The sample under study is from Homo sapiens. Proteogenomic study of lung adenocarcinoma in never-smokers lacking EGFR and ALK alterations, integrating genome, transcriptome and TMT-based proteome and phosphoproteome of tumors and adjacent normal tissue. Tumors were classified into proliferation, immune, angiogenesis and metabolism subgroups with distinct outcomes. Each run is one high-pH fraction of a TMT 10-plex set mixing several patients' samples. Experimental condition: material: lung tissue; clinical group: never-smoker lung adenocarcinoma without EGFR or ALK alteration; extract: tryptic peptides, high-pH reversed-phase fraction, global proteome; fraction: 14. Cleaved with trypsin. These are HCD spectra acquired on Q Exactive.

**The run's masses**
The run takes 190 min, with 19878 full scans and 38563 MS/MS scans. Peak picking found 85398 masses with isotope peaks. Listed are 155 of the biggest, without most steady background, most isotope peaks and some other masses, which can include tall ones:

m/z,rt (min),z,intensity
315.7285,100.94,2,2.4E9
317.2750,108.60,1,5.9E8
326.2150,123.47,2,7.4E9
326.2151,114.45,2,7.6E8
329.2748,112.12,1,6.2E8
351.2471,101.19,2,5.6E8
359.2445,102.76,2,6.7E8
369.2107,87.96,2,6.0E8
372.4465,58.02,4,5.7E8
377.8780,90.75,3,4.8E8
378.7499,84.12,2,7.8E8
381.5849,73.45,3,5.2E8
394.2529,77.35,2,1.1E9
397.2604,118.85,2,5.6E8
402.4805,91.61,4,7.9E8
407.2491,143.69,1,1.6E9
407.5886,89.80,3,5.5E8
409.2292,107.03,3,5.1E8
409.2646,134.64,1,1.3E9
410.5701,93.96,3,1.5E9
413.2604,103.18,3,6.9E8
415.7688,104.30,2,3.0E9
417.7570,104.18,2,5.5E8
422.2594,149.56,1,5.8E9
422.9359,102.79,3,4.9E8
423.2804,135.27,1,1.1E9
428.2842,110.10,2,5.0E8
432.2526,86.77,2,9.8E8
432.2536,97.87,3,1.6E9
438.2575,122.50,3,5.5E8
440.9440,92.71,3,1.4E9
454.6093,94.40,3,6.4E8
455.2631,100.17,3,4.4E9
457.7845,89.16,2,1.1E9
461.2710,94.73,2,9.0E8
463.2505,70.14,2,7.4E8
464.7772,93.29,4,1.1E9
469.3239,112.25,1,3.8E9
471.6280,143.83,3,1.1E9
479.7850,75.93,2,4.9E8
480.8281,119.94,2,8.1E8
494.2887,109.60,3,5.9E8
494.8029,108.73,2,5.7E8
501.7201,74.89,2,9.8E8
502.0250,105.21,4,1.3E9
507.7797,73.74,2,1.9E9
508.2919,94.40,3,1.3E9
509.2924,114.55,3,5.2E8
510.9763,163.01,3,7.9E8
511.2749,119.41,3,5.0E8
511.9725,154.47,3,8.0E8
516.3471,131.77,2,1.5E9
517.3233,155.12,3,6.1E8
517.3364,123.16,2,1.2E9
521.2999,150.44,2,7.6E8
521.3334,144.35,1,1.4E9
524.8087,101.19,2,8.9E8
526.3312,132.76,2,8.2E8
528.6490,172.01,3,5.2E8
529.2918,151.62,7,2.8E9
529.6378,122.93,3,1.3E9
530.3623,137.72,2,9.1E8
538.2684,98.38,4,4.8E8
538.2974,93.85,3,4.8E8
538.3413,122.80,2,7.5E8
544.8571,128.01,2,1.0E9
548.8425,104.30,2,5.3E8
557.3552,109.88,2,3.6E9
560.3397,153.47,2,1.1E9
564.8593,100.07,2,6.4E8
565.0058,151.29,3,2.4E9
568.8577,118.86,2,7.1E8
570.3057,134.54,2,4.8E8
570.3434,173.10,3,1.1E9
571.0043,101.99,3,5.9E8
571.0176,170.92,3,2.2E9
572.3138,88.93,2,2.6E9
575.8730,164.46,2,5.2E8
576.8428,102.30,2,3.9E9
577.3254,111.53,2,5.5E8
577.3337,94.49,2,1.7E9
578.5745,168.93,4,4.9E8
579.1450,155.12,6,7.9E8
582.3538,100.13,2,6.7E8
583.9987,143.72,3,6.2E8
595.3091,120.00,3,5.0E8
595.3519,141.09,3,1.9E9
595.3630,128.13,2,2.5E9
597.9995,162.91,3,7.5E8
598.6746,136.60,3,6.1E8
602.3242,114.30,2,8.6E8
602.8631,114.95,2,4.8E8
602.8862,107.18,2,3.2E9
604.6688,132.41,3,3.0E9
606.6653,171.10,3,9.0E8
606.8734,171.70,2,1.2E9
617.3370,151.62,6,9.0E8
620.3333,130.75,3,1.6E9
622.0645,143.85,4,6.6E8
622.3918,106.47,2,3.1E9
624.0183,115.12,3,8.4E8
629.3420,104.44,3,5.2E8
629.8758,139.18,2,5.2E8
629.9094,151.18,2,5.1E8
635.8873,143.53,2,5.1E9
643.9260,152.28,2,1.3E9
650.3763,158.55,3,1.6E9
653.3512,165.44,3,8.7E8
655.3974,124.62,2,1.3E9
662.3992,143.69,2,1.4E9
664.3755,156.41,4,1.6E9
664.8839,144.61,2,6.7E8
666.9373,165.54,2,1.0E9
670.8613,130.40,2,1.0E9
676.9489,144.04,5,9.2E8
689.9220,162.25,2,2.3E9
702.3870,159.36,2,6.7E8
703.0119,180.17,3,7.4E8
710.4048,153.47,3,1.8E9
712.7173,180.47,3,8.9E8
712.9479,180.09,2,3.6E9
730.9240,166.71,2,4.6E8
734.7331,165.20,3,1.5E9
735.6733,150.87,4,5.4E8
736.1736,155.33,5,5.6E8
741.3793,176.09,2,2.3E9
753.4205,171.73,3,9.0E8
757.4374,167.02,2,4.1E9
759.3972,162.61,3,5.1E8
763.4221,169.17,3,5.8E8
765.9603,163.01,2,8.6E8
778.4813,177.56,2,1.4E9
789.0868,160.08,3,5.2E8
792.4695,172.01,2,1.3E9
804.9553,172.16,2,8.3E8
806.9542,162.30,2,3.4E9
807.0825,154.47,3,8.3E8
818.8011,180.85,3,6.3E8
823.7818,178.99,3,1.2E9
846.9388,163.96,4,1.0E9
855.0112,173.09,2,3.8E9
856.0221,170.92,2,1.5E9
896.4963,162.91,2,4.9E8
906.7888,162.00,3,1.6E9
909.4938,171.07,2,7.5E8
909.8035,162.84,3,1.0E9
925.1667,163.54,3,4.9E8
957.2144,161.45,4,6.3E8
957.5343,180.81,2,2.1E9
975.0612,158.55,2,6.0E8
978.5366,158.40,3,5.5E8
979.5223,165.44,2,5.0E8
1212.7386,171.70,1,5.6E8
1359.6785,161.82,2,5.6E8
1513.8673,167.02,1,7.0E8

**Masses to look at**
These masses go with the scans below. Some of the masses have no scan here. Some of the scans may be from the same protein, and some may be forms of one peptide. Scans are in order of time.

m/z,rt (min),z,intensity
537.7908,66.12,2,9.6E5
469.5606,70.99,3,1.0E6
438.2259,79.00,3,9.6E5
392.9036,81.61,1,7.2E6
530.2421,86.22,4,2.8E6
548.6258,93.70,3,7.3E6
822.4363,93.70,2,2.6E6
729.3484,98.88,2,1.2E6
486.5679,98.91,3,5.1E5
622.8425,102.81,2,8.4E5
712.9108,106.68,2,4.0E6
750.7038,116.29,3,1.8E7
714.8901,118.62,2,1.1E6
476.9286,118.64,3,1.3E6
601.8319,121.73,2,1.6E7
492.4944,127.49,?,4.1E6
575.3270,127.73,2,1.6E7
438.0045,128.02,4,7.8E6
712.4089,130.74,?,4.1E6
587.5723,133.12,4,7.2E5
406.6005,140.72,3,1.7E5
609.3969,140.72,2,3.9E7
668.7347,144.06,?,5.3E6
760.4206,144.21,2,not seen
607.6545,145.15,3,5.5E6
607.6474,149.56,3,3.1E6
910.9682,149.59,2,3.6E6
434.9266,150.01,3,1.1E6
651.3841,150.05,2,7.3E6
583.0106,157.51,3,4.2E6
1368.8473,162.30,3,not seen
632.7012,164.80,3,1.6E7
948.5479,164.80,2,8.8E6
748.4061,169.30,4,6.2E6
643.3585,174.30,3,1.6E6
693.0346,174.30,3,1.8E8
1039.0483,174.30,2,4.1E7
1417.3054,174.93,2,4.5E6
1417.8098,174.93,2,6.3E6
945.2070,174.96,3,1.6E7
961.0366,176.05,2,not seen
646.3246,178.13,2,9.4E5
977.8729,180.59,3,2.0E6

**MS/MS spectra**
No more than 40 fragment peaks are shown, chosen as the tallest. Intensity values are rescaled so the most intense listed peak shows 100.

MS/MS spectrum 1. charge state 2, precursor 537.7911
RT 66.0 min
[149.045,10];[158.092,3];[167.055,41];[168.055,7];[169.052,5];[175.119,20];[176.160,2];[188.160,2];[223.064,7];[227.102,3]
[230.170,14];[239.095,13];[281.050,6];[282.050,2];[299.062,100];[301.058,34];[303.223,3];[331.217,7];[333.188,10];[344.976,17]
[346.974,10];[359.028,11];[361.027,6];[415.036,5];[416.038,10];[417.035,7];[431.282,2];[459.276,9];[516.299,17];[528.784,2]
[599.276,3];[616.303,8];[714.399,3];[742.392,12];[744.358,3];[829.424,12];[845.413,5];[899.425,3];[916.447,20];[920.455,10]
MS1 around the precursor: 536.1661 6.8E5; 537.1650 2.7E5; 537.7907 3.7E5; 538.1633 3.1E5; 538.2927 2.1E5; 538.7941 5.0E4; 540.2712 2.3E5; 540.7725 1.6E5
Best hit: [+229.1629]-TQGPESAR, confident, 99%
Interpreted peaks:
175.119: y1
333.188: y3
616.303: y6
744.358: y7
331.217: b1
459.276: b2
516.299: b3
742.392: b5
829.424: b6
158.092: y1-NH3
599.276: y6-NH3
303.223: a1
431.282: a2
714.399: a5
528.784: prec-H2O(2+)
230.170: tag ion

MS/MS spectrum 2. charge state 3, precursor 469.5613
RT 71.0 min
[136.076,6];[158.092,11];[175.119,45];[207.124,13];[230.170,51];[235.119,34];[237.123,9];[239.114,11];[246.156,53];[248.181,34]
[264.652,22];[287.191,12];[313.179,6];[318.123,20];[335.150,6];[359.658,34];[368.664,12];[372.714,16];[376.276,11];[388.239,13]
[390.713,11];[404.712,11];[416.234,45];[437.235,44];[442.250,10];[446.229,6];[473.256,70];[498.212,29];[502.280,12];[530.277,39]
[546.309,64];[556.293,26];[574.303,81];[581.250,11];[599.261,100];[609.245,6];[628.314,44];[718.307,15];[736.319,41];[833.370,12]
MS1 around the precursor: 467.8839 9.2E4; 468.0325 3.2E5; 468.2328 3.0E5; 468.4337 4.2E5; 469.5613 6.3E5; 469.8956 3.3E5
Best hit: [+229.1629]-GEGTPHTYC[+57.0215]R, confident, 99%
Interpreted peaks:
175.119: y1
335.150: y2
498.212: y3
599.261: y4
736.319: y5
368.664: y5(2+)
833.370: y6
287.191: b1
416.234: b2
473.256: b3
574.303: b4
404.712: b6(2+)
158.092: y1-NH3
318.123: y2-NH3
581.250: y4-H2O
718.307: y5-H2O
359.658: y5-H2O(2+)
556.293: b4-H2O
446.229: b7-H2O(2+)
388.239: a2
546.309: a4
207.124: internal PH-CO
235.119: internal PH
239.114: internal HT
136.076: imm Y
230.170: tag ion

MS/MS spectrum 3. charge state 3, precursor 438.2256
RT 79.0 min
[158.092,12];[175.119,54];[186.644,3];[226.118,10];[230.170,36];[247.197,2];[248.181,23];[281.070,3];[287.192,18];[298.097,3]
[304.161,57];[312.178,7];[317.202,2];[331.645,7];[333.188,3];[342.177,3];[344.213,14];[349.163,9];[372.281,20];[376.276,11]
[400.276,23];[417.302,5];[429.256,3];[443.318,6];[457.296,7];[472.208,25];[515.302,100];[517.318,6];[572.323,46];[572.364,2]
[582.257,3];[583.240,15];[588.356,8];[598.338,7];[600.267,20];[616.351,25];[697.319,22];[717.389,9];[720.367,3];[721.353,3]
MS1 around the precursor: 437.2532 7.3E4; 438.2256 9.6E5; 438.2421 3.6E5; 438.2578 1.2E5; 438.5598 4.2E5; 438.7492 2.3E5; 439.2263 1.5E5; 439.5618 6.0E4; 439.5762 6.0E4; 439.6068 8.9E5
Best hit: [+229.1629]-GIDTPQC[+57.0215]HR, confident, 99%
Interpreted peaks:
175.119: y1
312.178: y2
472.208: y3
600.267: y4
697.319: y5
349.163: y5(2+)
287.192: b1
400.276: b2
515.302: b3
616.351: b4
158.092: y1-NH3
582.257: y4-H2O
583.240: y4-NH3
598.338: b4-H2O
372.281: a2
588.356: a4
226.118: internal PQ
298.097: internal C[+57.0215]H
230.170: tag ion

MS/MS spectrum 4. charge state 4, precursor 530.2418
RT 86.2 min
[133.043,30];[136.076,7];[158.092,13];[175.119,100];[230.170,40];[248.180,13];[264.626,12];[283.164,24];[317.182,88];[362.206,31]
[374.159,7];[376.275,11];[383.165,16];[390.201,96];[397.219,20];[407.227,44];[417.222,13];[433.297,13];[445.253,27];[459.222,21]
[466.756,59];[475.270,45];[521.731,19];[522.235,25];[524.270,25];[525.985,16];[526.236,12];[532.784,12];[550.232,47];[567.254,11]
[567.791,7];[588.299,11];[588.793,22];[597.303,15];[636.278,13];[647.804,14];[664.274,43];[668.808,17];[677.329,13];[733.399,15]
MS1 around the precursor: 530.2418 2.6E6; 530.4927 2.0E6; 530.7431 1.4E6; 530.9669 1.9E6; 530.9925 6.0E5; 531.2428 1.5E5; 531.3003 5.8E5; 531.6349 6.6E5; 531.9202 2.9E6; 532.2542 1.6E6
Best hit: [+229.1629]-C[+57.0215]C[+57.0215]NTC[+57.0215]EDVREAYRR, confident, 99%
Interpreted peaks:
175.119: y1
283.164: y4(2+)
475.270: y7(2+)
317.182: y7(3+)
532.784: y8(2+)
597.303: y9(2+)
390.201: b1
550.232: b2
664.274: b3
158.092: y1-NH3
417.222: y6-NH3(2+)
466.756: y7-NH3(2+)
524.270: y8-NH3(2+)
588.299: y9-H2O(2+)
588.793: y9-NH3(2+)
668.808: y10-NH3(2+)
362.206: a1
522.235: a2
636.278: a3
525.985: prec-NH3(4+)
133.043: imm C(cam)
136.076: imm Y
230.170: tag ion
526.236: prec-NH3(4+)+i

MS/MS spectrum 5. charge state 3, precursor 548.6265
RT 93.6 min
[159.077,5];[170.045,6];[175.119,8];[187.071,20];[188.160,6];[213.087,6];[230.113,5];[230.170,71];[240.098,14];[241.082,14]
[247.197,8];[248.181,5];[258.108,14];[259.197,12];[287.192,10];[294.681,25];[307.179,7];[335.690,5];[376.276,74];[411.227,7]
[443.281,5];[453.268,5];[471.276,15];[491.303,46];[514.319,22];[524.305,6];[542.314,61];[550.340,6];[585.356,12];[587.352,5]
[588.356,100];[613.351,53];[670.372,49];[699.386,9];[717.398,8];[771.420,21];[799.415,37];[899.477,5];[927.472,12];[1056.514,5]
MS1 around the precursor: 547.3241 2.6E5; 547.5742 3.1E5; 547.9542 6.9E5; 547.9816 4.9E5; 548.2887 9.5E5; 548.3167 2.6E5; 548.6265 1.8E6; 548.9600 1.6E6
Best hit: [+229.1629]-GPSAAGEQEPDK[+229.1629], confident, 99%
Interpreted peaks:
376.276: y1
491.303: y2
588.356: y3
294.681: y3(2+)
717.398: y4
287.192: b1
471.276: b3
542.314: b4
613.351: b5
670.372: b6
799.415: b7
927.472: b8
1056.514: b9
699.386: y4-H2O
453.268: b3-H2O
524.305: b4-H2O
259.197: a1
443.281: a3
514.319: a4
585.356: a5
771.420: a7
899.477: a8
159.077: internal SA
187.071: internal GE
213.087: internal PD
230.113: internal SAA
240.098: internal EQ-H2O
258.108: internal EQ
230.170: tag ion

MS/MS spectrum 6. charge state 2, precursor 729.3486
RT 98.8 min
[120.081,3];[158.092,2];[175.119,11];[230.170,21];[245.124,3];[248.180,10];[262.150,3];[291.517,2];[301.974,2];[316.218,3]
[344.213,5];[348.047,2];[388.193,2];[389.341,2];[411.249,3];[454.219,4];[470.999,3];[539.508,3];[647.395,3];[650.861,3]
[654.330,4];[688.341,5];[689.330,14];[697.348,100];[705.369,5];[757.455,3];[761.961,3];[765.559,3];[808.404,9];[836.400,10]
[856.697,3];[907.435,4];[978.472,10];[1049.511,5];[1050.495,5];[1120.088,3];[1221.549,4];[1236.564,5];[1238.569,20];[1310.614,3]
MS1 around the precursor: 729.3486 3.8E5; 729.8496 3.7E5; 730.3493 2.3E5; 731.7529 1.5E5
Best hit: [+229.1629]-NSEEFAAAM[+15.9949]SR, confident, 99%
Interpreted peaks:
175.119: y1
262.150: y2
344.213: b1
689.330: b4
836.400: b5
907.435: b6
978.472: b7
1049.511: b8
158.092: y1-NH3
245.124: y2-NH3
705.369: y7-CH4SO
316.218: a1
808.404: a5
697.348: prec-CH4SO(2+)
120.081: imm F
230.170: tag ion

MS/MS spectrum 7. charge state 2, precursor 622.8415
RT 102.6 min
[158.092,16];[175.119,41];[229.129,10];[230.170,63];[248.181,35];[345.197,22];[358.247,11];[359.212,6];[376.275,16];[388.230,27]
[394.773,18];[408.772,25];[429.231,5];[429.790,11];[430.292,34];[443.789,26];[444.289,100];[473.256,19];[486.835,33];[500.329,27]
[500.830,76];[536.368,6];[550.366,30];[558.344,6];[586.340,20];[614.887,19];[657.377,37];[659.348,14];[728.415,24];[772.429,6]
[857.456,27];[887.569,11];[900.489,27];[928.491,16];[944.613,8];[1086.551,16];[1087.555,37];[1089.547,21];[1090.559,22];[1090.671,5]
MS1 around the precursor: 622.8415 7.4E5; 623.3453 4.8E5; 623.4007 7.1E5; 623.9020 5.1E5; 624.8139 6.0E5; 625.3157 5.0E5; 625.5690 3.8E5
Best hit: [+229.1629]-DQLAAEAAAR, confident, 99%
Interpreted peaks:
175.119: y1
388.230: y4
659.348: y7
772.429: y8
900.489: y9
345.197: b1
473.256: b2
586.340: b3
657.377: b4
728.415: b5
857.456: b6
928.491: b7
158.092: y1-NH3
229.129: y2-NH3
558.344: a3
230.170: tag ion

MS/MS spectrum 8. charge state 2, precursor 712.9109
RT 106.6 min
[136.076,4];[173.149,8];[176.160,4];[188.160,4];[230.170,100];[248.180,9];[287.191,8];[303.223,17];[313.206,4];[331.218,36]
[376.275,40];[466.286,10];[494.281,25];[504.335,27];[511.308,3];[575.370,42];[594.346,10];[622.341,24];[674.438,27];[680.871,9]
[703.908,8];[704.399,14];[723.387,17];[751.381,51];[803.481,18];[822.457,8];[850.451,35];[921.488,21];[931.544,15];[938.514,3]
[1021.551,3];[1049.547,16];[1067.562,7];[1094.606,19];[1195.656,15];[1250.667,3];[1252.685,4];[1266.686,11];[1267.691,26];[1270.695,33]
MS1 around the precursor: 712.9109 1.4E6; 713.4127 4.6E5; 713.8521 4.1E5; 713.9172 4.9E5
Best hit: [+229.1629]-TYQEVAQK[+229.1629], confident, 99%
Interpreted peaks:
376.275: y1
504.335: y2
575.370: y3
674.438: y4
803.481: y5
931.544: y6
1094.606: y7
331.218: b1
494.281: b2
622.341: b3
751.381: b4
850.451: b5
921.488: b6
1049.547: b7
303.223: a1
466.286: a2
594.346: a3
723.387: a4
822.457: a5
1021.551: a7
703.908: prec-H2O(2+)
704.399: prec-NH3(2+)
136.076: imm Y
230.170: tag ion

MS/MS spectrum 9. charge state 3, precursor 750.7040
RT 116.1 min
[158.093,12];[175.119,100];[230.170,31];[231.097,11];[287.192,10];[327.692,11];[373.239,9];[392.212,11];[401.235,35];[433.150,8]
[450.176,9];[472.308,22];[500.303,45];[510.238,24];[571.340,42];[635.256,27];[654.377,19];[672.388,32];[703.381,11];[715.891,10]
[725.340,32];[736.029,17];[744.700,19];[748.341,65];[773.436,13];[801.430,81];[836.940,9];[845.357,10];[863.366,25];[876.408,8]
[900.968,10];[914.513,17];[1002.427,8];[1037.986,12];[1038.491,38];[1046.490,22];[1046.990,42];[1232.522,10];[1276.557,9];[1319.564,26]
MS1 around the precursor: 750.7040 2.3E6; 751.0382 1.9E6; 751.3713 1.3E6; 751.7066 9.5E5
Best hit: [+229.1629]-GNVATEISTERDLGQC[+57.0215]DR, confident, 99%
Interpreted peaks:
175.119: y1
450.176: y3
635.256: y5
748.341: y6
863.366: y7
510.238: y8(2+)
725.340: y12(2+)
287.192: b1
401.235: b2
500.303: b3
571.340: b4
672.388: b5
801.430: b6
914.513: b7
836.940: b14(2+)
900.968: b15(2+)
1038.491: b17(2+)
158.093: y1-NH3
433.150: y3-NH3
845.357: y7-H2O
1232.522: y10-NH3
1319.564: y11-NH3
654.377: b5-H2O
373.239: a2
472.308: a3
773.436: a6
744.700: prec-H2O(3+)
231.097: internal TE
230.170: tag ion

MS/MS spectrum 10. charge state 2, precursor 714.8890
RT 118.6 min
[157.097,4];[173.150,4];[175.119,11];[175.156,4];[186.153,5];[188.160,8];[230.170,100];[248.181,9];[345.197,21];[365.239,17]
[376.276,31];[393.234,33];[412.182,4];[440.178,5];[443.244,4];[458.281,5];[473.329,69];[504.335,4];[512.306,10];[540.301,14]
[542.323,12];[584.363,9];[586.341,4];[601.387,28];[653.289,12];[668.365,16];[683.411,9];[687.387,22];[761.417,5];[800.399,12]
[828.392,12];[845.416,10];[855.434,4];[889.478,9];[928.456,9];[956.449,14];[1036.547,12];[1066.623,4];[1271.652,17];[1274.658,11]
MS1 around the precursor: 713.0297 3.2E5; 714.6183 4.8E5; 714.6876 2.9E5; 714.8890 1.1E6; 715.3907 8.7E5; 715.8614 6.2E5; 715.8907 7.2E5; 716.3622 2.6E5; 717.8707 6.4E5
Best hit: [+229.1629]-YFQC[+57.0215]QPK[+229.1629], confident, 99%
Interpreted peaks:
376.276: y1
473.329: y2
601.387: y3
761.417: y4
889.478: y5
1036.547: y6
393.234: b1
540.301: b2
668.365: b3
828.392: b4
956.449: b5
584.363: y3-NH3
365.239: a1
512.306: a2
800.399: a4
928.456: a5
230.170: tag ion

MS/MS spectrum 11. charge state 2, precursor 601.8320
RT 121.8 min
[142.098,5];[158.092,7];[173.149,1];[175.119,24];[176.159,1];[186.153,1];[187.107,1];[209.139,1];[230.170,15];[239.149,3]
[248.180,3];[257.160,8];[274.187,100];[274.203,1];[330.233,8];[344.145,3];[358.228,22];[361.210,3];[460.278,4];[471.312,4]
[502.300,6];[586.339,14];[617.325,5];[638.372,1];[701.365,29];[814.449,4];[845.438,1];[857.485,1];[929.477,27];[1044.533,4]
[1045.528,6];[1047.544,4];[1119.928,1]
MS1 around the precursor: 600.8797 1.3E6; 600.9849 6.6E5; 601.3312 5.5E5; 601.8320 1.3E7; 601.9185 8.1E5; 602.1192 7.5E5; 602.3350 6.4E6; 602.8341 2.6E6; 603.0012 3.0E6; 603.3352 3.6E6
Best hit: [+229.1629]-QIDDIDVR, confident, 99%
Interpreted peaks:
175.119: y1
274.187: y2
502.300: y4
617.325: y5
845.438: y7
358.228: b1
471.312: b2
586.339: b3
701.365: b4
814.449: b5
929.477: b6
158.092: y1-NH3
257.160: y2-NH3
330.233: a1
344.145: internal IDD
230.170: tag ion

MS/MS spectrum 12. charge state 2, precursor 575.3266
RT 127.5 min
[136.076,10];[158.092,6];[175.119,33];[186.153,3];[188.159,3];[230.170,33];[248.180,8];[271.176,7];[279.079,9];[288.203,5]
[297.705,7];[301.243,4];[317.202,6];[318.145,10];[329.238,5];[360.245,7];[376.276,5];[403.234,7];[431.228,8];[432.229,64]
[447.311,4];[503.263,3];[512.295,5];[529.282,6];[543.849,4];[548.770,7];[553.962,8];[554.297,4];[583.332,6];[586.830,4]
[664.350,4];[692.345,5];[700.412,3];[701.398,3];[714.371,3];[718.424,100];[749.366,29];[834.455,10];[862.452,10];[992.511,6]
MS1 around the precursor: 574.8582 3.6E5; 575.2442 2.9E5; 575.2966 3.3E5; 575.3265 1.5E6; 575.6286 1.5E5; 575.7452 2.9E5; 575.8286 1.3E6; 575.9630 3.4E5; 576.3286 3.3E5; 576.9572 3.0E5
Best hit: [+229.1629]-SDPYGIIR, confident, 99%
Interpreted peaks:
175.119: y1
288.203: y2
718.424: y6
317.202: b1
432.229: b2
529.282: b3
692.345: b4
749.366: b5
862.452: b6
158.092: y1-NH3
271.176: y2-NH3
701.398: y6-NH3
664.350: a4
834.455: a6
318.145: internal PYG
431.228: internal PYGI
136.076: imm Y
230.170: tag ion

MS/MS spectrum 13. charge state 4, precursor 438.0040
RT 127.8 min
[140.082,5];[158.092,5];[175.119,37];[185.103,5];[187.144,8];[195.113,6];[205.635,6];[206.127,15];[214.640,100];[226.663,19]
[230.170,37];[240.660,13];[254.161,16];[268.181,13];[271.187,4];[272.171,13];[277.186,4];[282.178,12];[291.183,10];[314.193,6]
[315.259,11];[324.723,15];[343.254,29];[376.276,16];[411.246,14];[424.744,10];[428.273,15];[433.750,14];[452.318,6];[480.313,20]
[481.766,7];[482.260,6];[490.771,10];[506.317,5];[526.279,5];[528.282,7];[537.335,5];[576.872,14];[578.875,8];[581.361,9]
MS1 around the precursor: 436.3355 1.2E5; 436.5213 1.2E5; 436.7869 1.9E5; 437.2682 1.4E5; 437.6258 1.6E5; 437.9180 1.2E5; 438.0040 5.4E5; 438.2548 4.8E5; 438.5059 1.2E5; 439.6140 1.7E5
Best hit: [+229.1629]-LHTLGDNLLDPRR, confident, 99%
Interpreted peaks:
175.119: y1
428.273: y3
214.640: y3(2+)
528.282: y9(2+)
343.254: b1
480.313: b2
240.660: b2(2+)
581.361: b3
291.183: b3(2+)
433.750: b6(2+)
490.771: b7(2+)
158.092: y1-NH3
314.193: y2-NH3
411.246: y3-NH3
206.127: y3-NH3(2+)
282.178: b3-H2O(2+)
424.744: b6-H2O(2+)
481.766: b7-H2O(2+)
482.260: b7-NH3(2+)
315.259: a1
452.318: a2
254.161: internal PR
230.170: tag ion

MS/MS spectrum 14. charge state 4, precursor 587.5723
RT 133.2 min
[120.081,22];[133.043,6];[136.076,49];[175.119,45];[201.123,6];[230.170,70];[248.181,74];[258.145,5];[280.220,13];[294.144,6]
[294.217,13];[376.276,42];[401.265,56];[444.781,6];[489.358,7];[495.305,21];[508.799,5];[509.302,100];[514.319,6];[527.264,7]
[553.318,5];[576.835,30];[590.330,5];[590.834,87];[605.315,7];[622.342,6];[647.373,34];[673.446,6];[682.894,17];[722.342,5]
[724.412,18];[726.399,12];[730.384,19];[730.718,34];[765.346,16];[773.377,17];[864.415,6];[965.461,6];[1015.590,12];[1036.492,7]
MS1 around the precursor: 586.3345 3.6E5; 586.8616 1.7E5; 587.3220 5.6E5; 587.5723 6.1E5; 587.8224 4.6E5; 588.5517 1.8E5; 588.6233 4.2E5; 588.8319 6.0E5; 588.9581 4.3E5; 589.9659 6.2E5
Best hit: [+229.1629]-K[+229.1629]VDSEYIATVC[+57.0215]GSFRR with an M+1 precursor, confident, 99%
Interpreted peaks:
175.119: y1
622.342: y5
527.264: y9(2+)
773.377: y13(2+)
294.217: b1(2+)
401.265: b3(2+)
444.781: b4(2+)
509.302: b5(2+)
590.834: b6(2+)
647.373: b7(2+)
682.894: b8(2+)
605.315: y5-NH3
765.346: y6-NH3
864.415: y7-NH3
965.461: y8-NH3
1036.492: y9-NH3
724.412: b9-H2O(2+)
201.123: internal TV
120.081: imm F
133.043: imm C(cam)
136.076: imm Y
230.170: tag ion

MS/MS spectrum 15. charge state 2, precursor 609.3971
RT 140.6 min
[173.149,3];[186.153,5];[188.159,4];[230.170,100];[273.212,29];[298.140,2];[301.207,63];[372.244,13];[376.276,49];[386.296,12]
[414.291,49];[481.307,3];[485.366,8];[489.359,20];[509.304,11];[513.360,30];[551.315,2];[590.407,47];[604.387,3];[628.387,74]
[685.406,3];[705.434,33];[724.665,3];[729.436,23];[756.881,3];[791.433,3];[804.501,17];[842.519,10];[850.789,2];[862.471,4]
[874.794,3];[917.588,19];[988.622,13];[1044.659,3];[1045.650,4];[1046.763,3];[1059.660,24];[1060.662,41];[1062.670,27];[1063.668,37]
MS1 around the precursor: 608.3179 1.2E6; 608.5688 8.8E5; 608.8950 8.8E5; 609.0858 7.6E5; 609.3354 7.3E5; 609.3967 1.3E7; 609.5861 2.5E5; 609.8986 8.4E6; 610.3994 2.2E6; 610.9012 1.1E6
Best hit: [+229.1629]-ALVDTLK[+229.1629], confident, 98%
Interpreted peaks:
376.276: y1
489.359: y2
590.407: y3
705.434: y4
804.501: y5
917.588: y6
301.207: b1
414.291: b2
513.360: b3
628.387: b4
729.436: b5
842.519: b6
273.212: a1
386.296: a2
485.366: a3
230.170: tag ion

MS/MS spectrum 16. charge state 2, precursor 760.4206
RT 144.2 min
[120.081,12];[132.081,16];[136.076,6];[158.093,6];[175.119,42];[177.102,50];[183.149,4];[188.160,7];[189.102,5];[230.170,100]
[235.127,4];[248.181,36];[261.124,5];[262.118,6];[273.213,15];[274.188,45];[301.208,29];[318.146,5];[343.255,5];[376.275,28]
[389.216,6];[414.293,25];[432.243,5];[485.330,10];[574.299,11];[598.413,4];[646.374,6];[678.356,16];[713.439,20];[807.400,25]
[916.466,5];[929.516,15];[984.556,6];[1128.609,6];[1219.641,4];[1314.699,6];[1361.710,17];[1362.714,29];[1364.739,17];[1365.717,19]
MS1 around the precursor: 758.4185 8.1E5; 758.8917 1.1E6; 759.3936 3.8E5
Best hit: [+229.1629]-ALALDESPYGVR, confident, 99%
Interpreted peaks:
175.119: y1
274.188: y2
678.356: y6
807.400: y7
1219.641: y11
301.208: b1
414.293: b2
485.330: b3
598.413: b4
713.439: b5
929.516: b7
158.093: y1-NH3
574.299: y5-NH3
273.213: a1
261.124: internal PY
318.146: internal PYG
136.076: imm Y
230.170: tag ion

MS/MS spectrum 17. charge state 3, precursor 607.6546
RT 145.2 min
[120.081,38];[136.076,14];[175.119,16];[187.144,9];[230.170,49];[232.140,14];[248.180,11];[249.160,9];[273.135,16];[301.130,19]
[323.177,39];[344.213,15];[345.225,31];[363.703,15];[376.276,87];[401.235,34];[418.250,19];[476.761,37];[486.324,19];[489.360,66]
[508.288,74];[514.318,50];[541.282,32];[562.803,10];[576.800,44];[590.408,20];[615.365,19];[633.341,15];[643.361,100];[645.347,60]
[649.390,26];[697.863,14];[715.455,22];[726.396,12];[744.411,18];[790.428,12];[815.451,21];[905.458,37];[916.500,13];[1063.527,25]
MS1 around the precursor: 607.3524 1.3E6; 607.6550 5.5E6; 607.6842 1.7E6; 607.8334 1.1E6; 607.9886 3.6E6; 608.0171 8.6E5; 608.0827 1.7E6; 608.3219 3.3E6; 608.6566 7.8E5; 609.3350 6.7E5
Best hit: [+229.1629]-NGLEFDTGIHYIGR, confident, 99%
Interpreted peaks:
175.119: y1
232.140: y2
345.225: y3
508.288: y4
645.347: y5
323.177: y5(2+)
815.451: y7
916.500: y8
344.213: b1
401.235: b2
514.318: b3
643.361: b4
790.428: b5
905.458: b6
1063.527: b8
486.324: a3
615.365: a4
273.135: internal HY-CO
301.130: internal HY
120.081: imm F
136.076: imm Y
230.170: tag ion

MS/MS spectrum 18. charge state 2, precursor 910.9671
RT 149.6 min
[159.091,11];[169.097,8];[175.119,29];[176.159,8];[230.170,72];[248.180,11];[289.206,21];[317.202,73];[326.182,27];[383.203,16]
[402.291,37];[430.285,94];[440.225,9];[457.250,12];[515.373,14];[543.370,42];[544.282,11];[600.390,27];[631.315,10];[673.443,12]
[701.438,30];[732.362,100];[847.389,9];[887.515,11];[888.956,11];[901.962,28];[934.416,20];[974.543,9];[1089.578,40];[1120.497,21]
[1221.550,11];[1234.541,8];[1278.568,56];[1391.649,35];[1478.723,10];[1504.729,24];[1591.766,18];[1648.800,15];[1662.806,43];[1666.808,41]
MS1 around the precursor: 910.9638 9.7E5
Best hit: [+229.1629]-SLLGTWSDTSSGGPAR, confident, 99%
Interpreted peaks:
175.119: y1
457.250: y5
544.282: y6
631.315: y7
732.362: y8
847.389: y9
934.416: y10
1120.497: y11
1221.550: y12
1278.568: y13
1391.649: y14
1504.729: y15
317.202: b1
430.285: b2
543.370: b3
600.390: b4
701.438: b5
887.515: b6
974.543: b7
1089.578: b8
1478.723: b13
326.182: y3-NH3
383.203: y4-NH3
440.225: y5-NH3
289.206: a1
402.291: a2
515.373: a3
673.443: a5
901.962: prec-H2O(2+)
169.097: internal PA
159.091: imm W
230.170: tag ion

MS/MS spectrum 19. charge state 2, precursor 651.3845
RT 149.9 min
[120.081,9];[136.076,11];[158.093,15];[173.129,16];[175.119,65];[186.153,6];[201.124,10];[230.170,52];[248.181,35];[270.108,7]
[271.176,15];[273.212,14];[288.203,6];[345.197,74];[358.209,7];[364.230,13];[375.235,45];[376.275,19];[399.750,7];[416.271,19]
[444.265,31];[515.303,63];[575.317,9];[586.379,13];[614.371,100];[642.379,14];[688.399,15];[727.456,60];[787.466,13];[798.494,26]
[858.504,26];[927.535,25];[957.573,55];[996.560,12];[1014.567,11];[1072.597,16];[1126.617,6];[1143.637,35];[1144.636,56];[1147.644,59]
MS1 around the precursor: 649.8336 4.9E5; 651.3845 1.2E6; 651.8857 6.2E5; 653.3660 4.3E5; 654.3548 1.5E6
Best hit: [+229.1629]-DVAVIAESIR, confident, 99%
Interpreted peaks:
175.119: y1
288.203: y2
375.235: y3
575.317: y5
688.399: y6
787.466: y7
858.504: y8
957.573: y9
345.197: b1
444.265: b2
515.303: b3
614.371: b4
727.456: b5
798.494: b6
927.535: b7
1014.567: b8
158.093: y1-NH3
271.176: y2-NH3
358.209: y3-NH3
996.560: b8-H2O
416.271: a2
586.379: a4
642.379: prec-H2O(2+)
173.129: internal SI-CO
201.124: internal SI
230.170: tag ion

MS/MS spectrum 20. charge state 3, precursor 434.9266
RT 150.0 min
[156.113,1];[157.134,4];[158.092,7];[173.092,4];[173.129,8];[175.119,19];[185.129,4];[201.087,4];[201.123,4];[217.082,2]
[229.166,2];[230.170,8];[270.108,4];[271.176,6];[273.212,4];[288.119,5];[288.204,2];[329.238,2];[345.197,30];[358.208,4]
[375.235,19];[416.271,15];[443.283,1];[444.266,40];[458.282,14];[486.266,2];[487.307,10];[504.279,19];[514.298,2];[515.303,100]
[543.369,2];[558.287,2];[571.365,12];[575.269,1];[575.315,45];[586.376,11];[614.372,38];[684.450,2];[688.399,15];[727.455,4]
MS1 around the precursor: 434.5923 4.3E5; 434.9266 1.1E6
Best hit: [+229.1629]-DVAVIAESIR with an M+1 precursor, confident, 99%
Interpreted peaks:
175.119: y1
288.204: y2
375.235: y3
504.279: y4
575.315: y5
688.399: y6
345.197: b1
444.266: b2
515.303: b3
614.372: b4
727.455: b5
158.092: y1-NH3
271.176: y2-NH3
358.208: y3-NH3
486.266: y4-H2O
558.287: y5-NH3
416.271: a2
487.307: a3
586.376: a4
157.134: internal IA-CO
173.092: internal AE-CO
173.129: internal SI-CO
185.129: internal IA
201.087: internal AE
201.123: internal SI
217.082: internal ES
270.108: internal AES-H2O
288.119: internal AES
230.170: tag ion

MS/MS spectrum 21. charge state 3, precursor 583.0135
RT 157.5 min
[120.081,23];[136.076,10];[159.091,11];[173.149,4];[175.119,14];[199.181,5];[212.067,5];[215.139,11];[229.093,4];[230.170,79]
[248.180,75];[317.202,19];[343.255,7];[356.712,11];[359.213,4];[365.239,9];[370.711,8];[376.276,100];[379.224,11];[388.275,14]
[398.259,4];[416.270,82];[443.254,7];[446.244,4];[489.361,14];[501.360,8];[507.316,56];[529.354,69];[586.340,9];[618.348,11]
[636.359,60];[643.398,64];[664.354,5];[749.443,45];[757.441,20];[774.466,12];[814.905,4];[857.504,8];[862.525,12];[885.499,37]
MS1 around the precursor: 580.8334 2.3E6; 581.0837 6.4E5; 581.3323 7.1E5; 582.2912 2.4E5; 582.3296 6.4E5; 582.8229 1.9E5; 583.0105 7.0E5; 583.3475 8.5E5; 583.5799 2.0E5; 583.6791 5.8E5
Best hit: [+229.1629]-SVLNNQLLEMK[+229.1629], confident, 99%
Interpreted peaks:
376.276: y1
507.316: y2
636.359: y3
749.443: y4
862.525: y5
317.202: b1
416.270: b2
529.354: b3
643.398: b4
757.441: b5
885.499: b6
618.348: y3-H2O
398.259: b2-H2O
388.275: a2
501.360: a3
857.504: a6
229.093: internal NN
230.170: tag ion

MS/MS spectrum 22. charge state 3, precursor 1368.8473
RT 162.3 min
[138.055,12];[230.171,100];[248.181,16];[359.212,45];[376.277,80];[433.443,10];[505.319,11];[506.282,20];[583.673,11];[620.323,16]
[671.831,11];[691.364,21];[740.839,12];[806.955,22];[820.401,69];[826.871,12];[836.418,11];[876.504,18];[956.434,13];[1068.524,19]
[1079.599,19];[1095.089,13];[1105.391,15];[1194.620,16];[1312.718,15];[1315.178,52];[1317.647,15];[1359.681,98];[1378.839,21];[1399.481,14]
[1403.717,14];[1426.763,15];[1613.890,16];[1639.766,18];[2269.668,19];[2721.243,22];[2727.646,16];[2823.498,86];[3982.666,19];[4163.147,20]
Best hit: unknown

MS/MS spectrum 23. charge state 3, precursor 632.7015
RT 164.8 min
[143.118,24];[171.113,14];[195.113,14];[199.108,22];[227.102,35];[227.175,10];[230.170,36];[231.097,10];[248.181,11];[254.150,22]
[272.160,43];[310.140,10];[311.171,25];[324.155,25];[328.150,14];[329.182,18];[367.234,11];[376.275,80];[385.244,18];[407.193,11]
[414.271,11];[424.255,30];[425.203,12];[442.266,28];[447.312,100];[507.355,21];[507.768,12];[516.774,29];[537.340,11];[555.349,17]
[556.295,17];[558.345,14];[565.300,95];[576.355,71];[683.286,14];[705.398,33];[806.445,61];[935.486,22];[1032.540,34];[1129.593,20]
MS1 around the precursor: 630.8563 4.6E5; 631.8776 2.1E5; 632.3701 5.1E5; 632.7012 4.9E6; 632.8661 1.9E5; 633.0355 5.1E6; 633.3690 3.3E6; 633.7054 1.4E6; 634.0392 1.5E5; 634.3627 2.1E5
Best hit: GIISALLVPPETEEAK[+229.1629], confident, 99%
Interpreted peaks:
376.275: y1
447.312: y2
576.355: y3
705.398: y4
806.445: y5
935.486: y6
1032.540: y7
516.774: y7(2+)
1129.593: y8
565.300: y8(2+)
171.113: b2
442.266: b5
555.349: b6
558.345: y3-H2O
507.768: y7-H2O(2+)
556.295: y8-H2O(2+)
424.255: b5-H2O
537.340: b6-H2O
143.118: a2
414.271: a5
195.113: internal PP
199.108: internal PE-CO
227.102: internal PE
227.175: internal II
231.097: internal ET
254.150: internal ISA-H2O
272.160: internal ISA
310.140: internal PET-H2O
324.155: internal PPE
328.150: internal PET
385.244: internal IISA
425.203: internal PPET
683.286: internal PPETEE
230.170: tag ion

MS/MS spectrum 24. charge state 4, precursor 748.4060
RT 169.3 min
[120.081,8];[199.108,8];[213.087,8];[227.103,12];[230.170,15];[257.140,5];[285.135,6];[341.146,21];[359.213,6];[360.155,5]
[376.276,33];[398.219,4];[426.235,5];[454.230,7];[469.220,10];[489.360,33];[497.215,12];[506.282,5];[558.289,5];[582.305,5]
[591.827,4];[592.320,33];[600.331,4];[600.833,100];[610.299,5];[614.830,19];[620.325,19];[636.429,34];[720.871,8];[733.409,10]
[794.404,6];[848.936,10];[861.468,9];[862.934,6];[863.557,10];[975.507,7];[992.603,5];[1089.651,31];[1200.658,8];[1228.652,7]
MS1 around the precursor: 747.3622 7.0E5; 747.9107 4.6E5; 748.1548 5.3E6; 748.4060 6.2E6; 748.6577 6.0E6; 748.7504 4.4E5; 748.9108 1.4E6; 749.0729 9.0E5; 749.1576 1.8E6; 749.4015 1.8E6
Best hit: [+229.1629]-EFNLQNM[+15.9949]GLPDFHIPENLFLK[+229.1629], probable, 90%
Interpreted peaks:
376.276: y1
489.360: y2
636.429: y3
863.557: y5
992.603: y6
1089.651: y7
359.213: b1
506.282: b2
620.325: b3
733.409: b4
861.468: b5
975.507: b6
1228.652: b9-CH4SO
199.108: internal PE-CO
213.087: internal PD
227.103: internal PE
257.140: internal FH-CO
285.135: internal FH
341.146: internal PEN
360.155: internal PDF
398.219: internal FHI
454.230: internal IPEN
497.215: internal PDFH
610.299: internal PDFHI
120.081: imm F
230.170: tag ion

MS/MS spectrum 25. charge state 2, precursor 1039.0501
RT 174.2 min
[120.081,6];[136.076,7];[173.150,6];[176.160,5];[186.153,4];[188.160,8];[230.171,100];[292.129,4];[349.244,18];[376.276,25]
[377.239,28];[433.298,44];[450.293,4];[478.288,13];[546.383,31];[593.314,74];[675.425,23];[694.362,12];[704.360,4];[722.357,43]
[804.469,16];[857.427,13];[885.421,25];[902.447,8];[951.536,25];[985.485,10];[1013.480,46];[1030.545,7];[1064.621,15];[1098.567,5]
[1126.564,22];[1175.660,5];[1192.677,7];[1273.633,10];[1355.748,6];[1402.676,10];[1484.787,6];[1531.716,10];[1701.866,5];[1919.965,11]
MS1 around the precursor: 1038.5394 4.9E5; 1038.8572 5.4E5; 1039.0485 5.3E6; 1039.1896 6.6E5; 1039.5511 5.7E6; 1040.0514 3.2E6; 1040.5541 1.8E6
Best hit: [+229.1629]-FTDEYQLFEELGK[+229.1629], confident, 99%
Interpreted peaks:
376.276: y1
433.298: y2
546.383: y3
675.425: y4
804.469: y5
951.536: y6
1064.621: y7
1192.677: y8
1355.748: y9
1484.787: y10
377.239: b1
478.288: b2
593.314: b3
722.357: b4
885.421: b5
1013.480: b6
1126.564: b7
1273.633: b8
1402.676: b9
1531.716: b10
1175.660: y8-NH3
349.244: a1
450.293: a2
694.362: a4
857.427: a5
985.485: a6
1098.567: a7
1030.545: prec-NH3(2+)
292.129: internal YQ
120.081: imm F
136.076: imm Y
230.171: tag ion

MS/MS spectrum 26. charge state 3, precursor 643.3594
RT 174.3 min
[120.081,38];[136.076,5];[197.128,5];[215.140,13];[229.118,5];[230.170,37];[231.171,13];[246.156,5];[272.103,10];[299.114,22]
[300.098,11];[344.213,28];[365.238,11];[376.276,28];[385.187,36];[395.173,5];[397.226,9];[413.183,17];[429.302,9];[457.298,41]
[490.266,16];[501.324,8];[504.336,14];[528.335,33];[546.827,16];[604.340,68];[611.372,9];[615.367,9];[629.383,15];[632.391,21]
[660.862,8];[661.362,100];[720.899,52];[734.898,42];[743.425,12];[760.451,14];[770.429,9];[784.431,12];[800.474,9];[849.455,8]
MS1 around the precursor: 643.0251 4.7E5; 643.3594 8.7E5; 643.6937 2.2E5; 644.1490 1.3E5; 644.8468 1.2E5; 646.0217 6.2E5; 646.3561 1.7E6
Best hit: none found

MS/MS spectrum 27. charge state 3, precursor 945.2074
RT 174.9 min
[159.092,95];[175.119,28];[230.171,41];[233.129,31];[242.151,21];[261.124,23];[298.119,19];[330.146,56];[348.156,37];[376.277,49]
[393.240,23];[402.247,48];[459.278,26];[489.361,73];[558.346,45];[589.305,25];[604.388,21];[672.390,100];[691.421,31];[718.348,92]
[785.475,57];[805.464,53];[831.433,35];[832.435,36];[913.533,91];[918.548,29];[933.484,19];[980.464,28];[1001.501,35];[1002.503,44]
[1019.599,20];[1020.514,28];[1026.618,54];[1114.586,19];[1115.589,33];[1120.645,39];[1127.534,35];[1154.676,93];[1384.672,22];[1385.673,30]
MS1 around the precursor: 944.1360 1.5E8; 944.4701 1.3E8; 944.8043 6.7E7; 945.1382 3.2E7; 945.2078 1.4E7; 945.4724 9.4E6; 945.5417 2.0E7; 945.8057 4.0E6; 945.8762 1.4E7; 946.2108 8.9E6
Best hit: [+229.1629]-QTVNLQLQPYSLVTTLNSDLK[+229.1629], confident, 99%
Interpreted peaks:
376.277: y1
489.361: y2
604.388: y3
691.421: y4
805.464: y5
918.548: y6
1019.599: y7
1120.645: y8
459.278: b2
558.346: b3
672.390: b4
785.475: b5
913.533: b6
1026.618: b7
1154.676: b8
233.129: internal PY-CO
242.151: internal LQ
261.124: internal PY
330.146: internal PYS-H2O
348.156: internal PYS
230.171: tag ion
Probably co-isolated: [+229.1629]-ETEEITSLWQGSLFNANYDVQR, charge 3, m/z 943.80; its peaks: y1 175.119, y3 402.247, b3 589.305, b4 718.348, b5 831.433

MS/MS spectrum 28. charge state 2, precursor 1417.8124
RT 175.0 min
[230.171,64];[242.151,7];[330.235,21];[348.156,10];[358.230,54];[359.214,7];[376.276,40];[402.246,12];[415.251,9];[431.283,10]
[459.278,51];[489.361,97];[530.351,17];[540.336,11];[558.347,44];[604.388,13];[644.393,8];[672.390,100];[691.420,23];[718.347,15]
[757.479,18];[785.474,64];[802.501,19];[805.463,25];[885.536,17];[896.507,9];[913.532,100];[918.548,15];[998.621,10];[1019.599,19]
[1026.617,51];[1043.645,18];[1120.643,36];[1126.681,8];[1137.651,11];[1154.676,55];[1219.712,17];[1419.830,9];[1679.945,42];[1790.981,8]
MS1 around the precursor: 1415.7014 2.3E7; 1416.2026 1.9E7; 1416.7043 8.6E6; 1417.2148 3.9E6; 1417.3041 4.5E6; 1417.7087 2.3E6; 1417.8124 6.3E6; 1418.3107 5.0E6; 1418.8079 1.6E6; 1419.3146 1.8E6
Best hit: [+229.1629]-QTVNLQLQPYSLVTTLNSDLK[+229.1629] with an M+1 precursor, confident, 99%
Interpreted peaks:
376.276: y1
489.361: y2
604.388: y3
691.420: y4
805.463: y5
918.548: y6
1019.599: y7
1120.643: y8
1219.712: y9
1419.830: y11
1679.945: y13
358.230: b1
459.278: b2
558.347: b3
672.390: b4
785.474: b5
913.532: b6
1026.617: b7
1154.676: b8
1790.981: y14-NH3
540.336: b3-H2O
896.507: b6-NH3
1137.651: b8-NH3
330.235: a1
431.283: a2
530.351: a3
644.393: a4
757.479: a5
885.536: a6
998.621: a7
1126.681: a8
242.151: internal LQ
348.156: internal PYS
230.171: tag ion

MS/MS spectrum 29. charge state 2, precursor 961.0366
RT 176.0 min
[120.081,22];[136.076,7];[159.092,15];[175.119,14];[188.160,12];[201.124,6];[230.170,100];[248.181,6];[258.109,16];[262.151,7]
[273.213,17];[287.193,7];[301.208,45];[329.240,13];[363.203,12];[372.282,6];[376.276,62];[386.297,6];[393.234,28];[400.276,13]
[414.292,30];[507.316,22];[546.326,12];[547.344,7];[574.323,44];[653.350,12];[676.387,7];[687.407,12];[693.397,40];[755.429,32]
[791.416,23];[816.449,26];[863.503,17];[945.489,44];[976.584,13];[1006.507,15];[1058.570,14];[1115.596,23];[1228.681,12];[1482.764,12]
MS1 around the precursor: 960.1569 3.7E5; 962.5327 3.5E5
Best hit: [+229.1629]-AIC[+57.0215]IEEIGIWMK[+229.1629], confident, 99%
Interpreted peaks:
376.276: y1
507.316: y2
693.397: y3
863.503: y5
976.584: y6
301.208: b1
414.292: b2
574.323: b3
687.407: b4
816.449: b5
945.489: b6
1058.570: b7
1115.596: b8
1228.681: b9
273.213: a1
386.297: a2
546.326: a3
159.092: imm W
230.170: tag ion

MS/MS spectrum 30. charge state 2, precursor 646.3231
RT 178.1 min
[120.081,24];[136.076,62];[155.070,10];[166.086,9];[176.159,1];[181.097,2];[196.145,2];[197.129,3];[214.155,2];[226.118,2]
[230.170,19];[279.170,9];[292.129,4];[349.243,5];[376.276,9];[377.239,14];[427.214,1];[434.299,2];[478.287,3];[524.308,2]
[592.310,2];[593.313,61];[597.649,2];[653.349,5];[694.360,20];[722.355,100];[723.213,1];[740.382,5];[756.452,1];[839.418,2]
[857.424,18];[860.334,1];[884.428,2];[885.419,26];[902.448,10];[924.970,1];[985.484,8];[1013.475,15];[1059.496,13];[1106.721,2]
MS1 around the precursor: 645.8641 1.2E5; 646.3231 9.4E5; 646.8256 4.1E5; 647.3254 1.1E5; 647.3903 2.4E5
Relative to scan 25, this peptide measures about 785.45 Da lighter. Recurring here: that scan's b1, b2, b3, b4, b5 and b6. Shifted by that mass: that scan's y6 to 166.086 (y1 here), y7 to 279.170 (y2 here).
Best hit: [+229.1629]-FTDEYQLF, confident, 99%
Interpreted peaks:
166.086: y1
279.170: y2
377.239: b1
478.287: b2
593.313: b3
722.355: b4
885.419: b5
1013.475: b6
349.243: a1
694.360: a4
857.424: a5
985.484: a6
292.129: internal YQ
120.081: imm F
136.076: imm Y
230.170: tag ion

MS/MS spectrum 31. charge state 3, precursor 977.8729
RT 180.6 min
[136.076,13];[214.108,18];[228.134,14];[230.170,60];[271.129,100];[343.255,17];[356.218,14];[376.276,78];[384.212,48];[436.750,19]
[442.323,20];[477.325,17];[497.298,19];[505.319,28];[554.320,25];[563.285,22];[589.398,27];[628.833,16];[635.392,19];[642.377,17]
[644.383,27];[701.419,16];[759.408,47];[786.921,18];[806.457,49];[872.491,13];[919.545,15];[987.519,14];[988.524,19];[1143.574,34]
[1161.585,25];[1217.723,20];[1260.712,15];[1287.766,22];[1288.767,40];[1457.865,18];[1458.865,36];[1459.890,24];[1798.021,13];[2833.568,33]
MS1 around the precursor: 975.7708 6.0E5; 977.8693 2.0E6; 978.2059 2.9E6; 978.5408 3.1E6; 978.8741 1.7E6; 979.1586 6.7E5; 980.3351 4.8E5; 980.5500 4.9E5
Best hit: [+229.1629]-LVSDDLDSSLANLVGNLGIGNGTTK[+229.1629], confident, 99%
Interpreted peaks:
376.276: y1
477.325: y2
635.392: y4
806.457: y6
919.545: y7
1260.712: y11
343.255: b1
442.323: b2
644.383: b4
759.408: b5
872.491: b6
987.519: b7
1161.585: b9
1143.574: b9-H2O
228.134: internal GIG
230.170: tag ion

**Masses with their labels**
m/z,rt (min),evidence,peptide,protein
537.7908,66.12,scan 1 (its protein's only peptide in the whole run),[+229.1629]-TQGPESAR,SLAMF6 (rests on one peptide)
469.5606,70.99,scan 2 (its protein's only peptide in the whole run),[+229.1629]-GEGTPHTYC[+57.0215]R,DENND4B (rests on one peptide)
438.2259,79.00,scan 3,[+229.1629]-GIDTPQC[+57.0215]HR,LAMB2
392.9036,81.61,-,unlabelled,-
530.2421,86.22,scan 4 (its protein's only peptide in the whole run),[+229.1629]-C[+57.0215]C[+57.0215]NTC[+57.0215]EDVREAYRR,ERGIC3 (rests on one peptide)
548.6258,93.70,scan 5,[+229.1629]-GPSAAGEQEPDK[+229.1629],METAP2
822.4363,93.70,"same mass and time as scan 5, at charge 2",[+229.1629]-GPSAAGEQEPDK[+229.1629],METAP2
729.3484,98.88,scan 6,[+229.1629]-NSEEFAAAM[+15.9949]SR,APOB
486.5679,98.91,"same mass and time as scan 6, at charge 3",[+229.1629]-NSEEFAAAM[+15.9949]SR,APOB
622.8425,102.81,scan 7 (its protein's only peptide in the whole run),[+229.1629]-DQLAAEAAAR,NOS1AP (rests on one peptide)
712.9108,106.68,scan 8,[+229.1629]-TYQEVAQK[+229.1629],ADA2
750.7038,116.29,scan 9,[+229.1629]-GNVATEISTERDLGQC[+57.0215]DR,APOB
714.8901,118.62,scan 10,[+229.1629]-YFQC[+57.0215]QPK[+229.1629],CLIP1
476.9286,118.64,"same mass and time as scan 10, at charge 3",[+229.1629]-YFQC[+57.0215]QPK[+229.1629],CLIP1
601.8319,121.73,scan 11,[+229.1629]-QIDDIDVR,APOB
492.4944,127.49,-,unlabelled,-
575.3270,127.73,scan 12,[+229.1629]-SDPYGIIR,ESYT2
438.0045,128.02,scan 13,[+229.1629]-LHTLGDNLLDPRR,LAMB2
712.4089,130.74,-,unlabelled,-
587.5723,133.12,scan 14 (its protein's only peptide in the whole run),[+229.1629]-K[+229.1629]VDSEYIATVC[+57.0215]GSFRR with an M+1 precursor,POLB (rests on one peptide)
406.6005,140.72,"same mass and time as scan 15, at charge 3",[+229.1629]-ALVDTLK[+229.1629],APOB (or a close relative)
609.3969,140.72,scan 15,[+229.1629]-ALVDTLK[+229.1629],APOB (or a close relative)
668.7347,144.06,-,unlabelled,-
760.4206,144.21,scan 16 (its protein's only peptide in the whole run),[+229.1629]-ALALDESPYGVR,HSD17B14 (rests on one peptide)
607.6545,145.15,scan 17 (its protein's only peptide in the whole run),[+229.1629]-NGLEFDTGIHYIGR,RETSAT (rests on one peptide)
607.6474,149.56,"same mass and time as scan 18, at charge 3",[+229.1629]-SLLGTWSDTSSGGPAR,SEC61A1
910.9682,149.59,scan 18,[+229.1629]-SLLGTWSDTSSGGPAR,SEC61A1
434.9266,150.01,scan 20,[+229.1629]-DVAVIAESIR with an M+1 precursor,ADA2
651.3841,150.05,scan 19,[+229.1629]-DVAVIAESIR,ADA2
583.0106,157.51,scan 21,[+229.1629]-SVLNNQLLEMK[+229.1629],CLIP1
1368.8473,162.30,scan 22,unlabelled,-
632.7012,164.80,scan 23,GIISALLVPPETEEAK[+229.1629],APOB
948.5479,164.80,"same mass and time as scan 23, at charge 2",GIISALLVPPETEEAK[+229.1629],APOB
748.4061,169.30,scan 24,[+229.1629]-EFNLQNM[+15.9949]GLPDFHIPENLFLK[+229.1629],APOB
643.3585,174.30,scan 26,unlabelled,-
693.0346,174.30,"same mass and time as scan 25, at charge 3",[+229.1629]-FTDEYQLFEELGK[+229.1629],CAMK2D
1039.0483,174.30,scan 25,[+229.1629]-FTDEYQLFEELGK[+229.1629],CAMK2D
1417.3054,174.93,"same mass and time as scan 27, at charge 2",[+229.1629]-QTVNLQLQPYSLVTTLNSDLK[+229.1629],APOB
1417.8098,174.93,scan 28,[+229.1629]-QTVNLQLQPYSLVTTLNSDLK[+229.1629] with an M+1 precursor,APOB
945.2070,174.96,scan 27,[+229.1629]-QTVNLQLQPYSLVTTLNSDLK[+229.1629],APOB
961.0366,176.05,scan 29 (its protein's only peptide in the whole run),[+229.1629]-AIC[+57.0215]IEEIGIWMK[+229.1629],STAG2 (rests on one peptide)
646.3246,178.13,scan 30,[+229.1629]-FTDEYQLF,CAMK2D
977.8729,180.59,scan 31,[+229.1629]-LVSDDLDSSLANLVGNLGIGNGTTK[+229.1629],PICALM

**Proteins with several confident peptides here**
- Scans 3 and 13: 2 peptides of Laminin subunit beta-2 (LAMB2, P55268). These scans cover residues 252-264 and 1149-1157 of its 1798 residues.
- Scans 6, 9, 11, 15, 23, 24, 27 and 28: 7 peptides of Apolipoprotein B-100 (APOB, P04114). These scans cover residues 118-128, 159-174, 197-214, 1028-1034, 1260-1280, 1782-1802 and 4122-4129 of its 4563 residues. 1 of the peptides could also come from a close relative.
- Scans 8, 19 and 20: 2 peptides of Adenosine deaminase 2 (ADA2, Q9NZK5). These scans cover residues 268-275 and 297-306 of its 511 residues.
- Scans 10 and 21: 2 peptides of CAP-Gly domain-containing linker protein 1 (CLIP1, P30622). These scans cover residues 262-268 and 1204-1214 of its 1438 residues.
- Scans 25 and 30: 2 peptides of Calcium/calmodulin-dependent protein kinase type II subunit delta (CAMK2D, Q13557). These scans cover residues 10-22 of its 499 residues.